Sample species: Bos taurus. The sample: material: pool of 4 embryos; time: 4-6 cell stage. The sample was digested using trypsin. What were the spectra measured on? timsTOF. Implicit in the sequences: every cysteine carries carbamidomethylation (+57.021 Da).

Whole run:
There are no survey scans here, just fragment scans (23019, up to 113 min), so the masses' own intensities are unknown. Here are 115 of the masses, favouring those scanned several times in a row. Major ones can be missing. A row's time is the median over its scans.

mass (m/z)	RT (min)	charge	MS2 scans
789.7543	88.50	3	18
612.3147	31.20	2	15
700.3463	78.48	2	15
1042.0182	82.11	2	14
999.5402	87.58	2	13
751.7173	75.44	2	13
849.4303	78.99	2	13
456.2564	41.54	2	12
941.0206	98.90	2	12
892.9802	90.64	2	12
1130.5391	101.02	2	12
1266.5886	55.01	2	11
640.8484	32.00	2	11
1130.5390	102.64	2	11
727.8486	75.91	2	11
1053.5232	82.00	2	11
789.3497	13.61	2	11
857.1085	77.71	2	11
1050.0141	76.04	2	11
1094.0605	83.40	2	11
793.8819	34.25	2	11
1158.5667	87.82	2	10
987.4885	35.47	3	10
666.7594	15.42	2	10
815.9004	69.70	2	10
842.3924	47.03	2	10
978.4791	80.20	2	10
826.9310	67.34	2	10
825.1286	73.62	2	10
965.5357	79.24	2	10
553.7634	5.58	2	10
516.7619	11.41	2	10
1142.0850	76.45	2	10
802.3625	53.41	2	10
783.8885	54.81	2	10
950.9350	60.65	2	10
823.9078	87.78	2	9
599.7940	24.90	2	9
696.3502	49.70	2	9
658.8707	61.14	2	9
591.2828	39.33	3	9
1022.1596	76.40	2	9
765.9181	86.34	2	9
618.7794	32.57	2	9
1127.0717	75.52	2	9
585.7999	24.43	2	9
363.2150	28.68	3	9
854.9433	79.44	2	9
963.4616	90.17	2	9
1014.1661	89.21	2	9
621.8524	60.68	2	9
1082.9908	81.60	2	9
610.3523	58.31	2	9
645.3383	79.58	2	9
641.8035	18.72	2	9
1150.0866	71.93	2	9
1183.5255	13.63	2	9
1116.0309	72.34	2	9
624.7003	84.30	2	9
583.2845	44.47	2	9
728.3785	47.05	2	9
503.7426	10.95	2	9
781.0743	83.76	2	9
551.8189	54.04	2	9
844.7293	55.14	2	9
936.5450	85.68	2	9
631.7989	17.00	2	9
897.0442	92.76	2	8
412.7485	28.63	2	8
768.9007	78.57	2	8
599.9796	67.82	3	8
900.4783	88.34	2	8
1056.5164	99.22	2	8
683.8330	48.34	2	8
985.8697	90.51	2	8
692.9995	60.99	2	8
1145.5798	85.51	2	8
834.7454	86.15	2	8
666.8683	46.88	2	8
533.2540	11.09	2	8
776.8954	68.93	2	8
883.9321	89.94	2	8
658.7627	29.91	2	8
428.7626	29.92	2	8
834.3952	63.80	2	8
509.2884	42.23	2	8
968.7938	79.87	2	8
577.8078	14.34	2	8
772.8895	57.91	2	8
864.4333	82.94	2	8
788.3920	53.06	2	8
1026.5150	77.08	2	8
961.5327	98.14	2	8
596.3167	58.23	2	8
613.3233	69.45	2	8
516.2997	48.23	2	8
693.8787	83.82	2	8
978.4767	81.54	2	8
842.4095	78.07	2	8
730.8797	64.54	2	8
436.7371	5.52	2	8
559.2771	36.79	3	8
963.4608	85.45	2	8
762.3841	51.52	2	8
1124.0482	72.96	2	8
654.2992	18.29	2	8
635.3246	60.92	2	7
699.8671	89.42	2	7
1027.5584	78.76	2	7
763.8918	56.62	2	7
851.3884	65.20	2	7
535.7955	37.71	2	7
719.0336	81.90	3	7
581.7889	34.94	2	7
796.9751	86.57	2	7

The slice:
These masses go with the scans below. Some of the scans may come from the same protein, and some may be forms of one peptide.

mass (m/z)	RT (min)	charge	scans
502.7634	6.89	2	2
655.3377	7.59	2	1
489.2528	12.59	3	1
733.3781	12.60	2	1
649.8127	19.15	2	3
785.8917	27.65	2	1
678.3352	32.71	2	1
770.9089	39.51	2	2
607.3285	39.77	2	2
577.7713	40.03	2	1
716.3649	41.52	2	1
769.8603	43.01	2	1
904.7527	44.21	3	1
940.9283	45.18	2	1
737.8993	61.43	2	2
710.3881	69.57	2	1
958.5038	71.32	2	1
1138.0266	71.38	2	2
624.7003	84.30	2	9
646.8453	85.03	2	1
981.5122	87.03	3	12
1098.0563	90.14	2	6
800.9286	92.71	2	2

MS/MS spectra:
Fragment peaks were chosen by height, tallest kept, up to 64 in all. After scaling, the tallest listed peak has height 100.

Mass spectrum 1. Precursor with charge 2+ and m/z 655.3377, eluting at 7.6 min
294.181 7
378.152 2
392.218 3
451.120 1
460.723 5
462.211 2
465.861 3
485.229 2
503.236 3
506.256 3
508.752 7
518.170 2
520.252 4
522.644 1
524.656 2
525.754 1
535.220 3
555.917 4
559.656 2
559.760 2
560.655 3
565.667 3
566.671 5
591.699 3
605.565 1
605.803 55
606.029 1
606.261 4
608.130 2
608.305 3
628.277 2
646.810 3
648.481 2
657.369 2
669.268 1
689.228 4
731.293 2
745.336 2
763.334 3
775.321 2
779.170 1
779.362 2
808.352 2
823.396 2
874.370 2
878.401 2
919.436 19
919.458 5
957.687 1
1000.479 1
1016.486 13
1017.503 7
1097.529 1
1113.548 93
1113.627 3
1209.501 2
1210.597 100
ID: VPPPPSQSQGTSK
Reliability: 90%
Fragment ions:
- b3, 294.18
- y4, 392.22
- y5-NH3, 503.24
- y10^2, 508.75
- y12^2, 605.80
- y9, 919.46
- y10, 1016.49
- y11, 1113.55
- y12, 1210.60

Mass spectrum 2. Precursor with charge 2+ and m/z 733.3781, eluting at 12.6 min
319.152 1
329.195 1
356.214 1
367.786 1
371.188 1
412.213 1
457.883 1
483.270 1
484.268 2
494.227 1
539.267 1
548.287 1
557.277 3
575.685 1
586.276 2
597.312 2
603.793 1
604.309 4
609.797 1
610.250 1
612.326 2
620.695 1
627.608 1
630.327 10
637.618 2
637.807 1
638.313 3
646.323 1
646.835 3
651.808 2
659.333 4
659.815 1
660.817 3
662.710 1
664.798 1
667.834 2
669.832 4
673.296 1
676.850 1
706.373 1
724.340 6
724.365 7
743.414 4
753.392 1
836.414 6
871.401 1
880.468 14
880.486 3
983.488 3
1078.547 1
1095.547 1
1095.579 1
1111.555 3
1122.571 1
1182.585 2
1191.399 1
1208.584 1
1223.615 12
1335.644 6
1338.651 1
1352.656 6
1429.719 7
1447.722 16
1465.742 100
ID: IEQSQHLFQAHK
Reliability: 99%
Fragment ions:
- b3, 371.19
- y4, 483.27
- y9^2, 548.29
- b5, 586.28
- y10-NH3^2, 603.79
- y10^2, 612.33
- y5, 630.33
- b11-NH3^2, 651.81
- y11-H2O^2, 667.83
- y11^2, 676.85
- prec-H2O^2, 724.37
- y6, 743.41
- b7, 836.41
- y7, 880.49
- b8, 983.49
- y9-NH3, 1078.55
- y9, 1095.58
- b9, 1111.56
- b10, 1182.59
- y10, 1223.62
- y11-NH3, 1335.64
- y11, 1352.66
- prec, 1465.74

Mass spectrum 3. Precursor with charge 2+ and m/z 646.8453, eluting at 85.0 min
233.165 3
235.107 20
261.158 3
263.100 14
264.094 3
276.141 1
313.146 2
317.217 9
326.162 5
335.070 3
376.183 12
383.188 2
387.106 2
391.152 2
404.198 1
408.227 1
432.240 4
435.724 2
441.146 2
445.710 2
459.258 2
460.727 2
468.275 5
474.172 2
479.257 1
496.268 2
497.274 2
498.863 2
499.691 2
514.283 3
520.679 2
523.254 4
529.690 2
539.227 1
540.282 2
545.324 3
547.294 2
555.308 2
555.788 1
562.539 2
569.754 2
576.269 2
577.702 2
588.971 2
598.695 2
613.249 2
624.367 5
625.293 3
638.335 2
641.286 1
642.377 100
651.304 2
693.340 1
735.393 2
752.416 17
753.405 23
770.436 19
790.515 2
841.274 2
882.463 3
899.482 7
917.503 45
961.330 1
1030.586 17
ID: DFIFQPLDGLK
Reliability: 99%
Fragment ions:
- int. FI-CO, 233.17
- a2, 235.11
- int. FI, 261.16
- b2, 263.10
- y3, 317.22
- b3, 376.18
- int. PLDG, 383.19
- int. FIF, 408.23
- y4, 432.24
- y8^2, 459.26
- b4, 523.25
- y5, 545.32
- y6-H2O, 624.37
- prec-NH3^2, 638.34
- y6, 642.38
- b5, 651.30
- y7-H2O, 752.42
- y7-NH3, 753.41
- y7, 770.44
- y8-H2O, 899.48
- y8, 917.50
- y9, 1030.59

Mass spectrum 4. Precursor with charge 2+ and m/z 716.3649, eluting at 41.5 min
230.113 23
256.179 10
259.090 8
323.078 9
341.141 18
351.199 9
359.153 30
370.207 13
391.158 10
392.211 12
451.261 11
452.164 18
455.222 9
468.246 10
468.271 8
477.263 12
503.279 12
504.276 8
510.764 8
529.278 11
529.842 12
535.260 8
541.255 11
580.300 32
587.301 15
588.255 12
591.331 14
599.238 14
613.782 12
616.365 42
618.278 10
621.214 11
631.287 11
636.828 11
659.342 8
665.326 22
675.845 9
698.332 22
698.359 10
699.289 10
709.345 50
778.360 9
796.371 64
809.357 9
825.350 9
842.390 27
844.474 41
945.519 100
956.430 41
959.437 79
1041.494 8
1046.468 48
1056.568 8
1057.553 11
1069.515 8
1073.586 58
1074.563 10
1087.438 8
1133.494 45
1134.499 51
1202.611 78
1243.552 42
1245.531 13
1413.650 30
ID: TQEQTEVLENLK
Reliability: 99%
Fragment ions:
- b2, 230.11
- b3-H2O, 341.14
- b3, 359.15
- y4, 503.28
- b5, 588.26
- y5, 616.37
- b6-H2O, 699.29
- y7, 844.47
- y8, 945.52
- y9, 1073.59
- y10, 1202.61
Likely also present: GLQSSYSEEYLR (2+, m/z 716.33): y3 451.26, y5 709.35, y7 959.44, y8 1046.47

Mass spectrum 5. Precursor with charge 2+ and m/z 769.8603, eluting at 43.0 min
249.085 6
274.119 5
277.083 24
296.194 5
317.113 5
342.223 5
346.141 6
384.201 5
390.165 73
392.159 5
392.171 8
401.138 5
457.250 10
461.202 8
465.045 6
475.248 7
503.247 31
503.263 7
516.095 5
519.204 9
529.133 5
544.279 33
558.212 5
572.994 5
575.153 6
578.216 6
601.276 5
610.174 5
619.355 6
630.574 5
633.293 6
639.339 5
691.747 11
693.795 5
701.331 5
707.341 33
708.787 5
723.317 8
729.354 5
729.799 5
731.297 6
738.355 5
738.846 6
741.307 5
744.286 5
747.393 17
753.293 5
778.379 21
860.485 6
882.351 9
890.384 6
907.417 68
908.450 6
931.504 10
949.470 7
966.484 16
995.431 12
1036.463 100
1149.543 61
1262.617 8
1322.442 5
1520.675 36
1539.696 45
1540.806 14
ID: M(+15.99)ELIEEAYSNPAR
Reliability: 99%
Fragment ions:
- a2, 249.09
- b2, 277.08
- b3, 390.17
- y4, 457.25
- b4, 503.25
- y5, 544.28
- y6, 707.34
- y7, 778.38
- y8-NH3, 890.38
- y8, 907.42
- b8, 995.43
- y9, 1036.46
- y10, 1149.54
- y11, 1262.62

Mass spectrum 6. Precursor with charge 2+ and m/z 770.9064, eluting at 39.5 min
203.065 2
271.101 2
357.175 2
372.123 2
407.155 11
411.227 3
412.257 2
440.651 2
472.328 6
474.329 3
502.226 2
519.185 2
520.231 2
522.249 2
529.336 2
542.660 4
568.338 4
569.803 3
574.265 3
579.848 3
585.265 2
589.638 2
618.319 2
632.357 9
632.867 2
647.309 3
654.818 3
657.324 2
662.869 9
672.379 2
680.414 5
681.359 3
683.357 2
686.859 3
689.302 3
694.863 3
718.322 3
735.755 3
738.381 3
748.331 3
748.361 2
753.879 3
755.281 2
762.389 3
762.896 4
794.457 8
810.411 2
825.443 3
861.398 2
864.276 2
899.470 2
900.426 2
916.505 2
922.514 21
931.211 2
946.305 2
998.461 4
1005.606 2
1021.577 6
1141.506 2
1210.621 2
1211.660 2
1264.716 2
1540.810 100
ID: YNELVQNHAALLR
Reliability: 99%
Fragment ions:
- int. NEL, 357.18
- b3, 407.16
- y4, 472.33
- b4-H2O, 502.23
- b4, 520.23
- b11-H2O^2, 618.32
- y11^2, 632.36
- y6, 680.41
- prec-NH3^2, 762.39
- prec-NH3^2+i, 762.90
- y7, 794.46
- b7, 861.40
- y8, 922.51
- b8, 998.46
- y9, 1021.58
- prec, 1540.81

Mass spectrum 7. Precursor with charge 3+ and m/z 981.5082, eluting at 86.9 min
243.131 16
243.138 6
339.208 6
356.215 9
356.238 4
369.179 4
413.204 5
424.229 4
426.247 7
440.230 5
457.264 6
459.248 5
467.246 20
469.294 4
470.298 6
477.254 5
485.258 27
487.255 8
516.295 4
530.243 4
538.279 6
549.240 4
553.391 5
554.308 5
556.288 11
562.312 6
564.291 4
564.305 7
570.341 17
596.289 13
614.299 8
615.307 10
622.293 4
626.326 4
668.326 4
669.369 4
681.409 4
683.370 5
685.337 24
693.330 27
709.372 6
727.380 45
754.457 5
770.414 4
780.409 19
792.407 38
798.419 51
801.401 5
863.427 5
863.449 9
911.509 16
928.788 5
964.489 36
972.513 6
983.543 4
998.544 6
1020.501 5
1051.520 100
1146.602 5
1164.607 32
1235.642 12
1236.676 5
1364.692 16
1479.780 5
ID: unknown
Some peaks fit a peptide that may have been co-isolated: ELLELEALSTAVESTGTAK (2+, m/z 981.51): b3 356.22, b4 485.26, y8 792.41, b7 798.42, y9 863.45, b8 911.51, y10 964.49, b9 998.54, y11 1051.52, y12 1164.61, y13 1235.64, y14 1364.69

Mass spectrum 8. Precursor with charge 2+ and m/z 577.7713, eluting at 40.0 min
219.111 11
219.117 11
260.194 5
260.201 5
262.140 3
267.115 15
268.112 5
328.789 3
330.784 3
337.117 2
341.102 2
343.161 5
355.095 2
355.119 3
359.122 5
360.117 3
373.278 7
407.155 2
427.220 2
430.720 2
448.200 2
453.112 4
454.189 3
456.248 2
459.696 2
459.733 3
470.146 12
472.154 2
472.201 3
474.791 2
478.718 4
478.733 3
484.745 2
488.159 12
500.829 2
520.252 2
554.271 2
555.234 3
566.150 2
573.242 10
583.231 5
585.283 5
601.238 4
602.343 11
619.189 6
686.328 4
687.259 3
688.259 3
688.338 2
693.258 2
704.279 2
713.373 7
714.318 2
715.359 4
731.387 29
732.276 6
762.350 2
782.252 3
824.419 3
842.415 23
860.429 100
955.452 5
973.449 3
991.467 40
ID: YMEENDLLK
Reliability: 99%
Fragment ions:
- y2, 260.19
- a2, 267.12
- int. NDL, 343.16
- y3, 373.28
- y7^2, 430.72
- int. ENDL, 472.20
- int. EEND, 488.16
- y5, 602.34
- y6-H2O, 713.37
- y6, 731.39
- b6, 782.25
- y7-H2O, 842.42
- y7, 860.43
- y8-H2O, 973.45
- y8, 991.47

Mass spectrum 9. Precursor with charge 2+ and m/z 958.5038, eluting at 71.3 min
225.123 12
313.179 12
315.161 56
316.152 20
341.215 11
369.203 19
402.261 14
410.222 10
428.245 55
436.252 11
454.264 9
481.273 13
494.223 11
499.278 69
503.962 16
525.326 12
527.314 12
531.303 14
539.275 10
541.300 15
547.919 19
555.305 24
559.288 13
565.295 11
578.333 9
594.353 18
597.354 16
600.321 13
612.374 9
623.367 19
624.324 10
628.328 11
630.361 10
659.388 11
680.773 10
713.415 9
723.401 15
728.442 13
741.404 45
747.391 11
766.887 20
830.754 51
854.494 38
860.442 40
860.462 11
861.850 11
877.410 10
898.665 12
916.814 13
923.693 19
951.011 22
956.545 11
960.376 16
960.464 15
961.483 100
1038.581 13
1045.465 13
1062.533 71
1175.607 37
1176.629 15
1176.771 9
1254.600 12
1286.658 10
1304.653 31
ID: unidentified

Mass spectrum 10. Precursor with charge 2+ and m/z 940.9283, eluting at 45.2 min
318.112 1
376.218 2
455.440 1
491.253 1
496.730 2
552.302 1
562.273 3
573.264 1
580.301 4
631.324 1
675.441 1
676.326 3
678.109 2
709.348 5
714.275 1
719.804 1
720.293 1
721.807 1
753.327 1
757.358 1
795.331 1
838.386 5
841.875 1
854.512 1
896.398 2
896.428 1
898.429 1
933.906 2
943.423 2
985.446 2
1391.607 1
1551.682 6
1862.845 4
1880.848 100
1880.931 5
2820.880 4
ID: SLELHEEFGYNADTQK
Reliability: 99%
Fragment ions:
- y3, 376.22
- y4, 491.25
- y5, 562.27
- b5, 580.30
- y6, 676.33
- b6, 709.35
- y12^2, 719.80
- b13^2, 753.33
- b14-NH3^2, 795.33
- b7, 838.39
- y8, 896.40
- b8, 985.45
- y13, 1551.68
- prec, 1880.85

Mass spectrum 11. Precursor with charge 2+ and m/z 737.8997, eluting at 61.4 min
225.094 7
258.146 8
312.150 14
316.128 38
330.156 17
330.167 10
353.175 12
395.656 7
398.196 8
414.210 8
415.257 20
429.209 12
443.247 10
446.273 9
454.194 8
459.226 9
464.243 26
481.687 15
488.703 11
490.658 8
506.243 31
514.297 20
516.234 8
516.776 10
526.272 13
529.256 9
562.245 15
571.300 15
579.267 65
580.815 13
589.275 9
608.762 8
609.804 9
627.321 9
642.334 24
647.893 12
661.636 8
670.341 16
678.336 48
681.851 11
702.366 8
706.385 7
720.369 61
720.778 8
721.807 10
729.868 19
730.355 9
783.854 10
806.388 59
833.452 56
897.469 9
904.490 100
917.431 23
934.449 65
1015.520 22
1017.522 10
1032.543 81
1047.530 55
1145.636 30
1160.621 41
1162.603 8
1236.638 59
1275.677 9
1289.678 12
ID: LSEIQALTLTEEK
Reliability: 99%
Fragment ions:
- y2-H2O, 258.15
- b3-H2O, 312.15
- b3, 330.17
- b4, 443.25
- y4, 506.24
- y9^2, 516.78
- b5, 571.30
- b6, 642.33
- y6-H2O, 702.37
- y6, 720.37
- y7, 833.45
- y8, 904.49
- y9-NH3, 1015.52
- y9, 1032.54
- y10, 1145.64
Likely also present: WELLQQVDTSTR (2+, m/z 738.37): b2 316.13, b3 429.21, y4 464.24, y5 579.27, y6 678.34, y7 806.39, b7 897.47, y8 934.45, y9 1047.53, y10 1160.62

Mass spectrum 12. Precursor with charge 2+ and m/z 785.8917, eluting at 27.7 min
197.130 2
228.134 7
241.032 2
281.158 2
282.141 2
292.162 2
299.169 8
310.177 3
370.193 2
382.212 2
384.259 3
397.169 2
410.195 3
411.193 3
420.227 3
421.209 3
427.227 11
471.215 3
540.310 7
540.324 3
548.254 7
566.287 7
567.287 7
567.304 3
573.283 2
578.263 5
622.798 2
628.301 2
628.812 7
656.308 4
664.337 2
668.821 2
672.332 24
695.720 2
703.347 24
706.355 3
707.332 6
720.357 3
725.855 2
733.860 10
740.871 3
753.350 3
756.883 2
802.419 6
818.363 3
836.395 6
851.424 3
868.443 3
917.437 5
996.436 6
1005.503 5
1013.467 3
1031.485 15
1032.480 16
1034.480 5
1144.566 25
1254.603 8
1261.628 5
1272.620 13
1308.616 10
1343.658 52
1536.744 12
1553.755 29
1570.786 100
ID: NLAQLNDVHQQYK
Reliability: 99%
Fragment ions:
- b2, 228.13
- b3-H2O, 281.16
- b3-NH3, 282.14
- y2-H2O, 292.16
- b3, 299.17
- y2, 310.18
- b4-NH3, 410.20
- y3-NH3, 421.21
- b4, 427.23
- int. QLND, 471.22
- b5, 540.31
- y4, 566.29
- b10^2, 567.29
- b11-NH3^2, 622.80
- y10-NH3^2, 628.30
- y11^2, 672.33
- y5, 703.35
- y12-NH3^2, 720.36
- y6, 802.42
- b8-NH3, 851.42
- b8, 868.44
- y7, 917.44
- b9, 1005.50
- y8-H2O, 1013.47
- y8, 1031.49
- y8+i, 1032.48
- y9, 1144.57
- y10-H2O, 1254.60
- b11, 1261.63
- y10, 1272.62
- y11, 1343.66
- prec, 1570.79

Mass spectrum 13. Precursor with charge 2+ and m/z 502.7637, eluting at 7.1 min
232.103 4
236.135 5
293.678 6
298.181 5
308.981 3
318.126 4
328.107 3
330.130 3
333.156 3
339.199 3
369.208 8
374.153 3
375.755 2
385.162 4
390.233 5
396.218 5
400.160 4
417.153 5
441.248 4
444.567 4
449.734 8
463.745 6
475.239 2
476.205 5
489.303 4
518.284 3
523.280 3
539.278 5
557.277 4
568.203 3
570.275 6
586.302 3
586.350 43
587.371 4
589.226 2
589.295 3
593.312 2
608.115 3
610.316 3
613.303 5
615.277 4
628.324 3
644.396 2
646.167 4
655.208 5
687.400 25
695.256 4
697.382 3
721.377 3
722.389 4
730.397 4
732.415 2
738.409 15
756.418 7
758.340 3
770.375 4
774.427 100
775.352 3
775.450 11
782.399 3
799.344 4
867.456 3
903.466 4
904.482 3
ID: TESTPVTAAK
Reliability: 99%
Fragment ions:
- y6^2, 293.68
- b3, 318.13
- int. PVTA, 369.21
- y4, 390.23
- y5, 489.30
- y6, 586.35
- y7, 687.40
- y8-H2O, 756.42
- y8, 774.43
- y9, 903.47

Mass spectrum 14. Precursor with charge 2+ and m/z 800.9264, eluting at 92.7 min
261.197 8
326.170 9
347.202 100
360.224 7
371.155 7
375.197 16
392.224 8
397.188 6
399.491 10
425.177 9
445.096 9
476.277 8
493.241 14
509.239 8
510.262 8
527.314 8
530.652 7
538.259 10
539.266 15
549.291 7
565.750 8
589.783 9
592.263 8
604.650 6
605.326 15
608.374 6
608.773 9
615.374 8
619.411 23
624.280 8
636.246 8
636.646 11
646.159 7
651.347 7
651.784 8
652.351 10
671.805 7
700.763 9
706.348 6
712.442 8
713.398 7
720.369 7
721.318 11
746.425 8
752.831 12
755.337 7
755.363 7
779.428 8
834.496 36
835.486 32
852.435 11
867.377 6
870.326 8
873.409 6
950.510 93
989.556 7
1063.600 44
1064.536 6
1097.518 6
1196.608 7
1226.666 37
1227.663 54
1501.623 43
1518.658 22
ID: FGGIYLDTDFIVLK
Reliability: 90%
Fragment ions:
- a4, 347.20
- int. FIV, 360.22
- b4, 375.20
- b5, 538.26
- y10-NH3^2, 605.33
- y5, 619.41
- b6, 651.35
- y7, 835.49
- y8, 950.51
- y9, 1063.60
- y10, 1226.67
- y10+i, 1227.66

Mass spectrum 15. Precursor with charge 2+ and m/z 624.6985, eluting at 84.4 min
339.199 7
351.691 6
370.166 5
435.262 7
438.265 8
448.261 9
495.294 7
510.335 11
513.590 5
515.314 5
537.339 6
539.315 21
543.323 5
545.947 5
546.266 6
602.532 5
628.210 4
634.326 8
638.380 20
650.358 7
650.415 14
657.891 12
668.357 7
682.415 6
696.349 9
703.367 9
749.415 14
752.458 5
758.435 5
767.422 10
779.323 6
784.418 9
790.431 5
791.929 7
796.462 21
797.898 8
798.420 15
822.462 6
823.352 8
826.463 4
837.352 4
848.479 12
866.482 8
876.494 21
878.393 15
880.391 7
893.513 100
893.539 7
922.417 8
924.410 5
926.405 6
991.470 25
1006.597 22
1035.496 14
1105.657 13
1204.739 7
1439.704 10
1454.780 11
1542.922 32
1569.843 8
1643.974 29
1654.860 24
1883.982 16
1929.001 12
ID: no confident match

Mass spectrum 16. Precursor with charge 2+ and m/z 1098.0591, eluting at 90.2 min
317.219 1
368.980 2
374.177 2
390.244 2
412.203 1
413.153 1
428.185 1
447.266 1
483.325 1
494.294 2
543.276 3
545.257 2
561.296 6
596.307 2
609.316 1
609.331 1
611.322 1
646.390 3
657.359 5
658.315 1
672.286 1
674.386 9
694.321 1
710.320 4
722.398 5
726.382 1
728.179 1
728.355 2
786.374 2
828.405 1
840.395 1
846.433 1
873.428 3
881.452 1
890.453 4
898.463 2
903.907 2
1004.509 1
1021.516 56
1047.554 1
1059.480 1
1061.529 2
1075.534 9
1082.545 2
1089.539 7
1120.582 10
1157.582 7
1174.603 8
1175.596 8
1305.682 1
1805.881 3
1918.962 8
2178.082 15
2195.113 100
ID: LYIGNLSENAVPSDLESVFK
Reliability: 99%
Fragment ions:
- b3, 390.24
- b4, 447.27
- b5, 561.30
- y11^2, 596.31
- y5, 609.33
- a6, 646.39
- b6-NH3, 657.36
- b6, 674.39
- y6, 722.40
- b8-NH3, 873.43
- b8, 890.45
- b9, 1004.51
- y9, 1021.52
- b10, 1075.53
- prec-NH3^2, 1089.54
- y10, 1120.58
- b11-NH3, 1157.58
- b11, 1174.60
- b11+i, 1175.60
- y12, 1305.68
- y17, 1805.88
- y18, 1918.96
- prec, 2195.11

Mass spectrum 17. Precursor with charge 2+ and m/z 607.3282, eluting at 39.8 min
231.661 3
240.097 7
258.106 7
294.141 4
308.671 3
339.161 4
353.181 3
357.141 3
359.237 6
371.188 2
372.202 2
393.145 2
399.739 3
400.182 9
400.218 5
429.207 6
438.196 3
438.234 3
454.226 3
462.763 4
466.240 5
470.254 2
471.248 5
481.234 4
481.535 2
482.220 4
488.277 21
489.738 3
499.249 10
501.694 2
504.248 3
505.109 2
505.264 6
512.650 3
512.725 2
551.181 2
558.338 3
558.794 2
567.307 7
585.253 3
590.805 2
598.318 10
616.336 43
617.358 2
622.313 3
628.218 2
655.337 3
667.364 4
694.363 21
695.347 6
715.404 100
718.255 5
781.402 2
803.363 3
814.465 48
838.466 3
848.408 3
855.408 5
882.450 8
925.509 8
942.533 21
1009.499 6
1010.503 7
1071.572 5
ID: AAEQVVQEALR
Reliability: 99%
Fragment ions:
- int. EQ-H2O, 240.10
- int. EQ, 258.11
- y5^2, 308.67
- y3, 359.24
- b4, 400.18
- y8-H2O^2, 462.76
- y4-NH3, 471.25
- b5-H2O, 481.23
- b5-NH3, 482.22
- y4, 488.28
- b5, 499.25
- b6, 598.32
- y5, 616.34
- y6, 715.40
- y7, 814.47
- b8, 855.41
- y8-NH3, 925.51
- y8, 942.53
- y9, 1071.57

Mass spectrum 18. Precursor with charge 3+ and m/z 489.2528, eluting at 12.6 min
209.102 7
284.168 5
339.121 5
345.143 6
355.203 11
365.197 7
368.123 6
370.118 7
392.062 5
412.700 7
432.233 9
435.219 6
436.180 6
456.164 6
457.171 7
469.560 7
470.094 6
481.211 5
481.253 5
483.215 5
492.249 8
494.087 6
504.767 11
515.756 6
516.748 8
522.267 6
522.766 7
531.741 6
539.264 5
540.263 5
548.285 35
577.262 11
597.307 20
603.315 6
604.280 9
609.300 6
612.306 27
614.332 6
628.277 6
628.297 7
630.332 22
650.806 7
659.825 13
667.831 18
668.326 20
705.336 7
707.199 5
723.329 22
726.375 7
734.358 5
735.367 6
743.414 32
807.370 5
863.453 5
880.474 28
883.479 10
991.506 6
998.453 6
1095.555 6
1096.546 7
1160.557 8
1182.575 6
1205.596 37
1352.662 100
The same neutral mass as scan 2, at another charge and at about the same time. Shared peaks include scan 2's b10, y5, y6, y7, y9, y9^2 and y11.
ID: IEQSQHLFQAHK
Reliability: 99%
Fragment ions:
- int. AH, 209.10
- y2, 284.17
- y3, 355.20
- y7-NH3^2, 432.23
- int. QSQH, 481.21
- b8^2, 492.25
- y8^2, 504.77
- y9^2, 548.29
- y10-H2O^2, 603.32
- y10^2, 612.31
- y5, 630.33
- y11-H2O^2, 667.83
- y11-NH3^2, 668.33
- b6-H2O, 705.34
- b6, 723.33
- y6-NH3, 726.38
- y6, 743.41
- y7-NH3, 863.45
- y7, 880.47
- y8-NH3, 991.51
- y9, 1095.56
- b10, 1182.58
- y10-H2O, 1205.60
- y11, 1352.66

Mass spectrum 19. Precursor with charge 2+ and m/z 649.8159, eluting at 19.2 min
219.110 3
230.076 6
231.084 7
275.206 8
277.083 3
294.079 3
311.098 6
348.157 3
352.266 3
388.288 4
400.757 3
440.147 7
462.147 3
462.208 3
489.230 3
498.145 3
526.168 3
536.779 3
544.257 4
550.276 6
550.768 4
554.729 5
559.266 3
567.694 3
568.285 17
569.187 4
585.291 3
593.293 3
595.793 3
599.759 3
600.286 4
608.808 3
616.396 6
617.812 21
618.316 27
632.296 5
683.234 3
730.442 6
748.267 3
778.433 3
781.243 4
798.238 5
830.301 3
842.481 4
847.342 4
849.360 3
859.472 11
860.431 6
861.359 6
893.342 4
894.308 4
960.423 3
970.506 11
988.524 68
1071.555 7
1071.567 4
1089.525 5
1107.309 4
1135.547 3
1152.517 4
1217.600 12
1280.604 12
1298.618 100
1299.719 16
ID: YM(+15.99)EENDLLKK
Reliability: 99%
Fragment ions:
- y2, 275.21
- y3, 388.29
- b3, 440.15
- y9^2, 568.29
- b4, 569.19
- y5, 616.40
- prec-CH4SO^2, 617.81
- prec-CH4SO^2+i, 618.32
- b5, 683.23
- y6, 730.44
- b7-CH4SO, 847.34
- y7, 859.47
- b7-NH3, 894.31
- b8-CH4SO, 960.42
- y8-H2O, 970.51
- y8, 988.52
- y9-CH4SO, 1071.56
- y9, 1135.55
- b9, 1152.52
- prec, 1298.62

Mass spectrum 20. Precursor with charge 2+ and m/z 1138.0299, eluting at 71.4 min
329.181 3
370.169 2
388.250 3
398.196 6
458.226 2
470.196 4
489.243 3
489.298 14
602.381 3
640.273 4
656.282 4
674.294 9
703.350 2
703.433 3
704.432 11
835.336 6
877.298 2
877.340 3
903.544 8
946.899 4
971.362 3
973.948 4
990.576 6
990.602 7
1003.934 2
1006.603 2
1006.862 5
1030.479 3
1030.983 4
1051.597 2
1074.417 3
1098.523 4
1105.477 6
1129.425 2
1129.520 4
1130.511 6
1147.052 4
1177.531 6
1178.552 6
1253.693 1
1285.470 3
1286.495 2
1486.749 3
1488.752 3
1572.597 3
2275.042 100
ID: SQIEDTDSM(+15.99)DFSSITLTQIK
Reliability: 99%
Fragment ions:
- b3, 329.18
- y3, 388.25
- b4, 458.23
- y4, 489.30
- y5, 602.38
- b6-H2O, 656.28
- b6, 674.29
- y6, 703.43
- y8, 903.54
- y17^2, 973.95
- y9, 990.58
- y18^2, 1030.48
- y18^2+i, 1030.98
- b10-CH4SO, 1074.42
- prec-NH3^2, 1129.52
- b11, 1285.47
- y13, 1486.75
- b14, 1572.60
- prec, 2275.04

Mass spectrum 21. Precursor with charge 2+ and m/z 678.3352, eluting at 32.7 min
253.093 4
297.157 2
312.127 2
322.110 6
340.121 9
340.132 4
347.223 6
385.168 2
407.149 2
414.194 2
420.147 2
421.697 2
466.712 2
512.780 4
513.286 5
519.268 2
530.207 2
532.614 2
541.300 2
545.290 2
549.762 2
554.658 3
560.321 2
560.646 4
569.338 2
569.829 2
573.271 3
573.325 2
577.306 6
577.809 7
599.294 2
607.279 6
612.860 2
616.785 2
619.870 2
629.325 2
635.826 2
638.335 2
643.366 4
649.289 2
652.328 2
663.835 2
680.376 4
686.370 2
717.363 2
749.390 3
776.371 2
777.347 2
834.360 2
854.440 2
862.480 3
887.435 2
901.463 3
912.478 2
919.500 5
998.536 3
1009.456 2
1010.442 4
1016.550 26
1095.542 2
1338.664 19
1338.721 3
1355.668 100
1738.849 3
ID: SDHPGISVTDLSK
Reliability: 99%
Fragment ions:
- a3, 312.13
- b3-H2O, 322.11
- b3, 340.12
- y3, 347.22
- y5-H2O, 545.29
- y11^2, 577.31
- y11^2+i, 577.81
- b6, 607.28
- y7, 749.39
- y8, 862.48
- y9, 919.50
- y10-H2O, 998.54
- b10, 1009.46
- y10, 1016.55
- prec, 1355.67

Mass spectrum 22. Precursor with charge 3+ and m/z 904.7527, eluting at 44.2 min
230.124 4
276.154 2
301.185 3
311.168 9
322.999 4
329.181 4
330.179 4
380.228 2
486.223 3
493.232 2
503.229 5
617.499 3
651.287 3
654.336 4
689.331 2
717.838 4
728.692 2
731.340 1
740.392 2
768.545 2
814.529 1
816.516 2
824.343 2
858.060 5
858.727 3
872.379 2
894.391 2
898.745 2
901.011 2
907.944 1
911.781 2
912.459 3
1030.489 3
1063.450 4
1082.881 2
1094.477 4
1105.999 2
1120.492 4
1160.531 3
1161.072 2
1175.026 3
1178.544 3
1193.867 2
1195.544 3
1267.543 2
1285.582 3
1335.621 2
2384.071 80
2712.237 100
ID: AASVPVEFQEHHLSEVQNM(+15.99)ASEEK
Reliability: 90%
Fragment ions:
- y2, 276.15
- a4, 301.19
- b4-H2O, 311.17
- b4, 329.18
- b7, 654.34
- y7, 824.34
- prec-H2O^3, 898.75
- y18^2, 1094.48
- b11-NH3, 1178.54
- y11, 1267.54
- y22^2, 1285.58
- y20, 2384.07
- prec, 2712.24

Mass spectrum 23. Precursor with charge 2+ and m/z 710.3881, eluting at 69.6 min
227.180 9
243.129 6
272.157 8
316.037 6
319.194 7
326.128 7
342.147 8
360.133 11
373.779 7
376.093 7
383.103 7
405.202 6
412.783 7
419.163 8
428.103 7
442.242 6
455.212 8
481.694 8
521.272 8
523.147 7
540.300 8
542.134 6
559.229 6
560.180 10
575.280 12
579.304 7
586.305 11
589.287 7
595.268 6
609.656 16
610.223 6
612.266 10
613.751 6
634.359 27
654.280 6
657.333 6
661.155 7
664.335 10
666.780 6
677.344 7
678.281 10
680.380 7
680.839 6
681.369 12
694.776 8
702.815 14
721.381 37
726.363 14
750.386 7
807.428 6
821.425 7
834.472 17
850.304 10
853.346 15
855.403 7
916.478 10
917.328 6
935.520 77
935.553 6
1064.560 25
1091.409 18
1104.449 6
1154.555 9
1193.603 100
ID: LIEETISIAMATK
Reliability: 99%
Fragment ions:
- int. SIA, 272.16
- y3, 319.19
- y5, 521.27
- b5, 586.31
- y6, 634.36
- y7, 721.38
- y8, 834.47
- y9, 935.52
- y10, 1064.56
- y11, 1193.60

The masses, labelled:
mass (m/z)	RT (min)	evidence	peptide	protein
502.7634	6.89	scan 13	TESTPVTAAK	COPG1
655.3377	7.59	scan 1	VPPPPSQSQGTSK	PARP12
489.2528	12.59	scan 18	IEQSQHLFQAHK	ARFIP1
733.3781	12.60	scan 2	IEQSQHLFQAHK	ARFIP1
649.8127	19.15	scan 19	YM(+15.99)EENDLLKK	BCAP31
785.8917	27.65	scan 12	NLAQLNDVHQQYK	CCDC134
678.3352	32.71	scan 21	SDHPGISVTDLSK	SSRP1
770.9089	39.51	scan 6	YNELVQNHAALLR	HIP1
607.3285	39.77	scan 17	AAEQVVQEALR	HIP1
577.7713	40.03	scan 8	YMEENDLLK	BCAP31
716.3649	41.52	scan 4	TQEQTEVLENLK	HIP1
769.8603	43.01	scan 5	M(+15.99)ELIEEAYSNPAR	PARP12
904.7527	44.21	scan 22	AASVPVEFQEHHLSEVQNM(+15.99)ASEEK	IDH3B
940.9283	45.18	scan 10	SLELHEEFGYNADTQK	ARFIP1
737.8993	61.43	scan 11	LSEIQALTLTEEK	NDUFAF7
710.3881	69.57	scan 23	LIEETISIAMATK	GOSR1
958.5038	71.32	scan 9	no label	-
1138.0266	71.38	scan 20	SQIEDTDSM(+15.99)DFSSITLTQIK	HIP1
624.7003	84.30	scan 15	no label	-
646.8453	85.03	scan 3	DFIFQPLDGLK	DLGAP5
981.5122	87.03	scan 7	no label	-
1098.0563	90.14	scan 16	LYIGNLSENAVPSDLESVFK	IGF2BP3
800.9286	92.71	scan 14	FGGIYLDTDFIVLK	A4GALT

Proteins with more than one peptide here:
- Scans 1 and 5: 2 peptides of Poly(ADP-ribose) polymerase family member 12 (PARP12, E1B7S1). These scans cover residues 244-256 and 316-328 of its 702 residues.
- Scans 2, 10 and 18: 2 peptides of ADP ribosylation factor interacting protein 1 (ARFIP1, F1MAV2). These scans cover residues 238-253 and 321-332 of its 404 residues.
- Scans 4, 6, 17 and 20: 4 peptides of Huntingtin-interacting protein 1 (HIP1, F1MWF0). These scans cover residues 476-488, 529-540, 631-641 and 959-978 of its 1038 residues.
- Scans 8 and 19: 2 peptides of B-cell receptor-associated protein (BCAP31, Q5E9F1). These scans cover residues 150-159 of its 245 residues.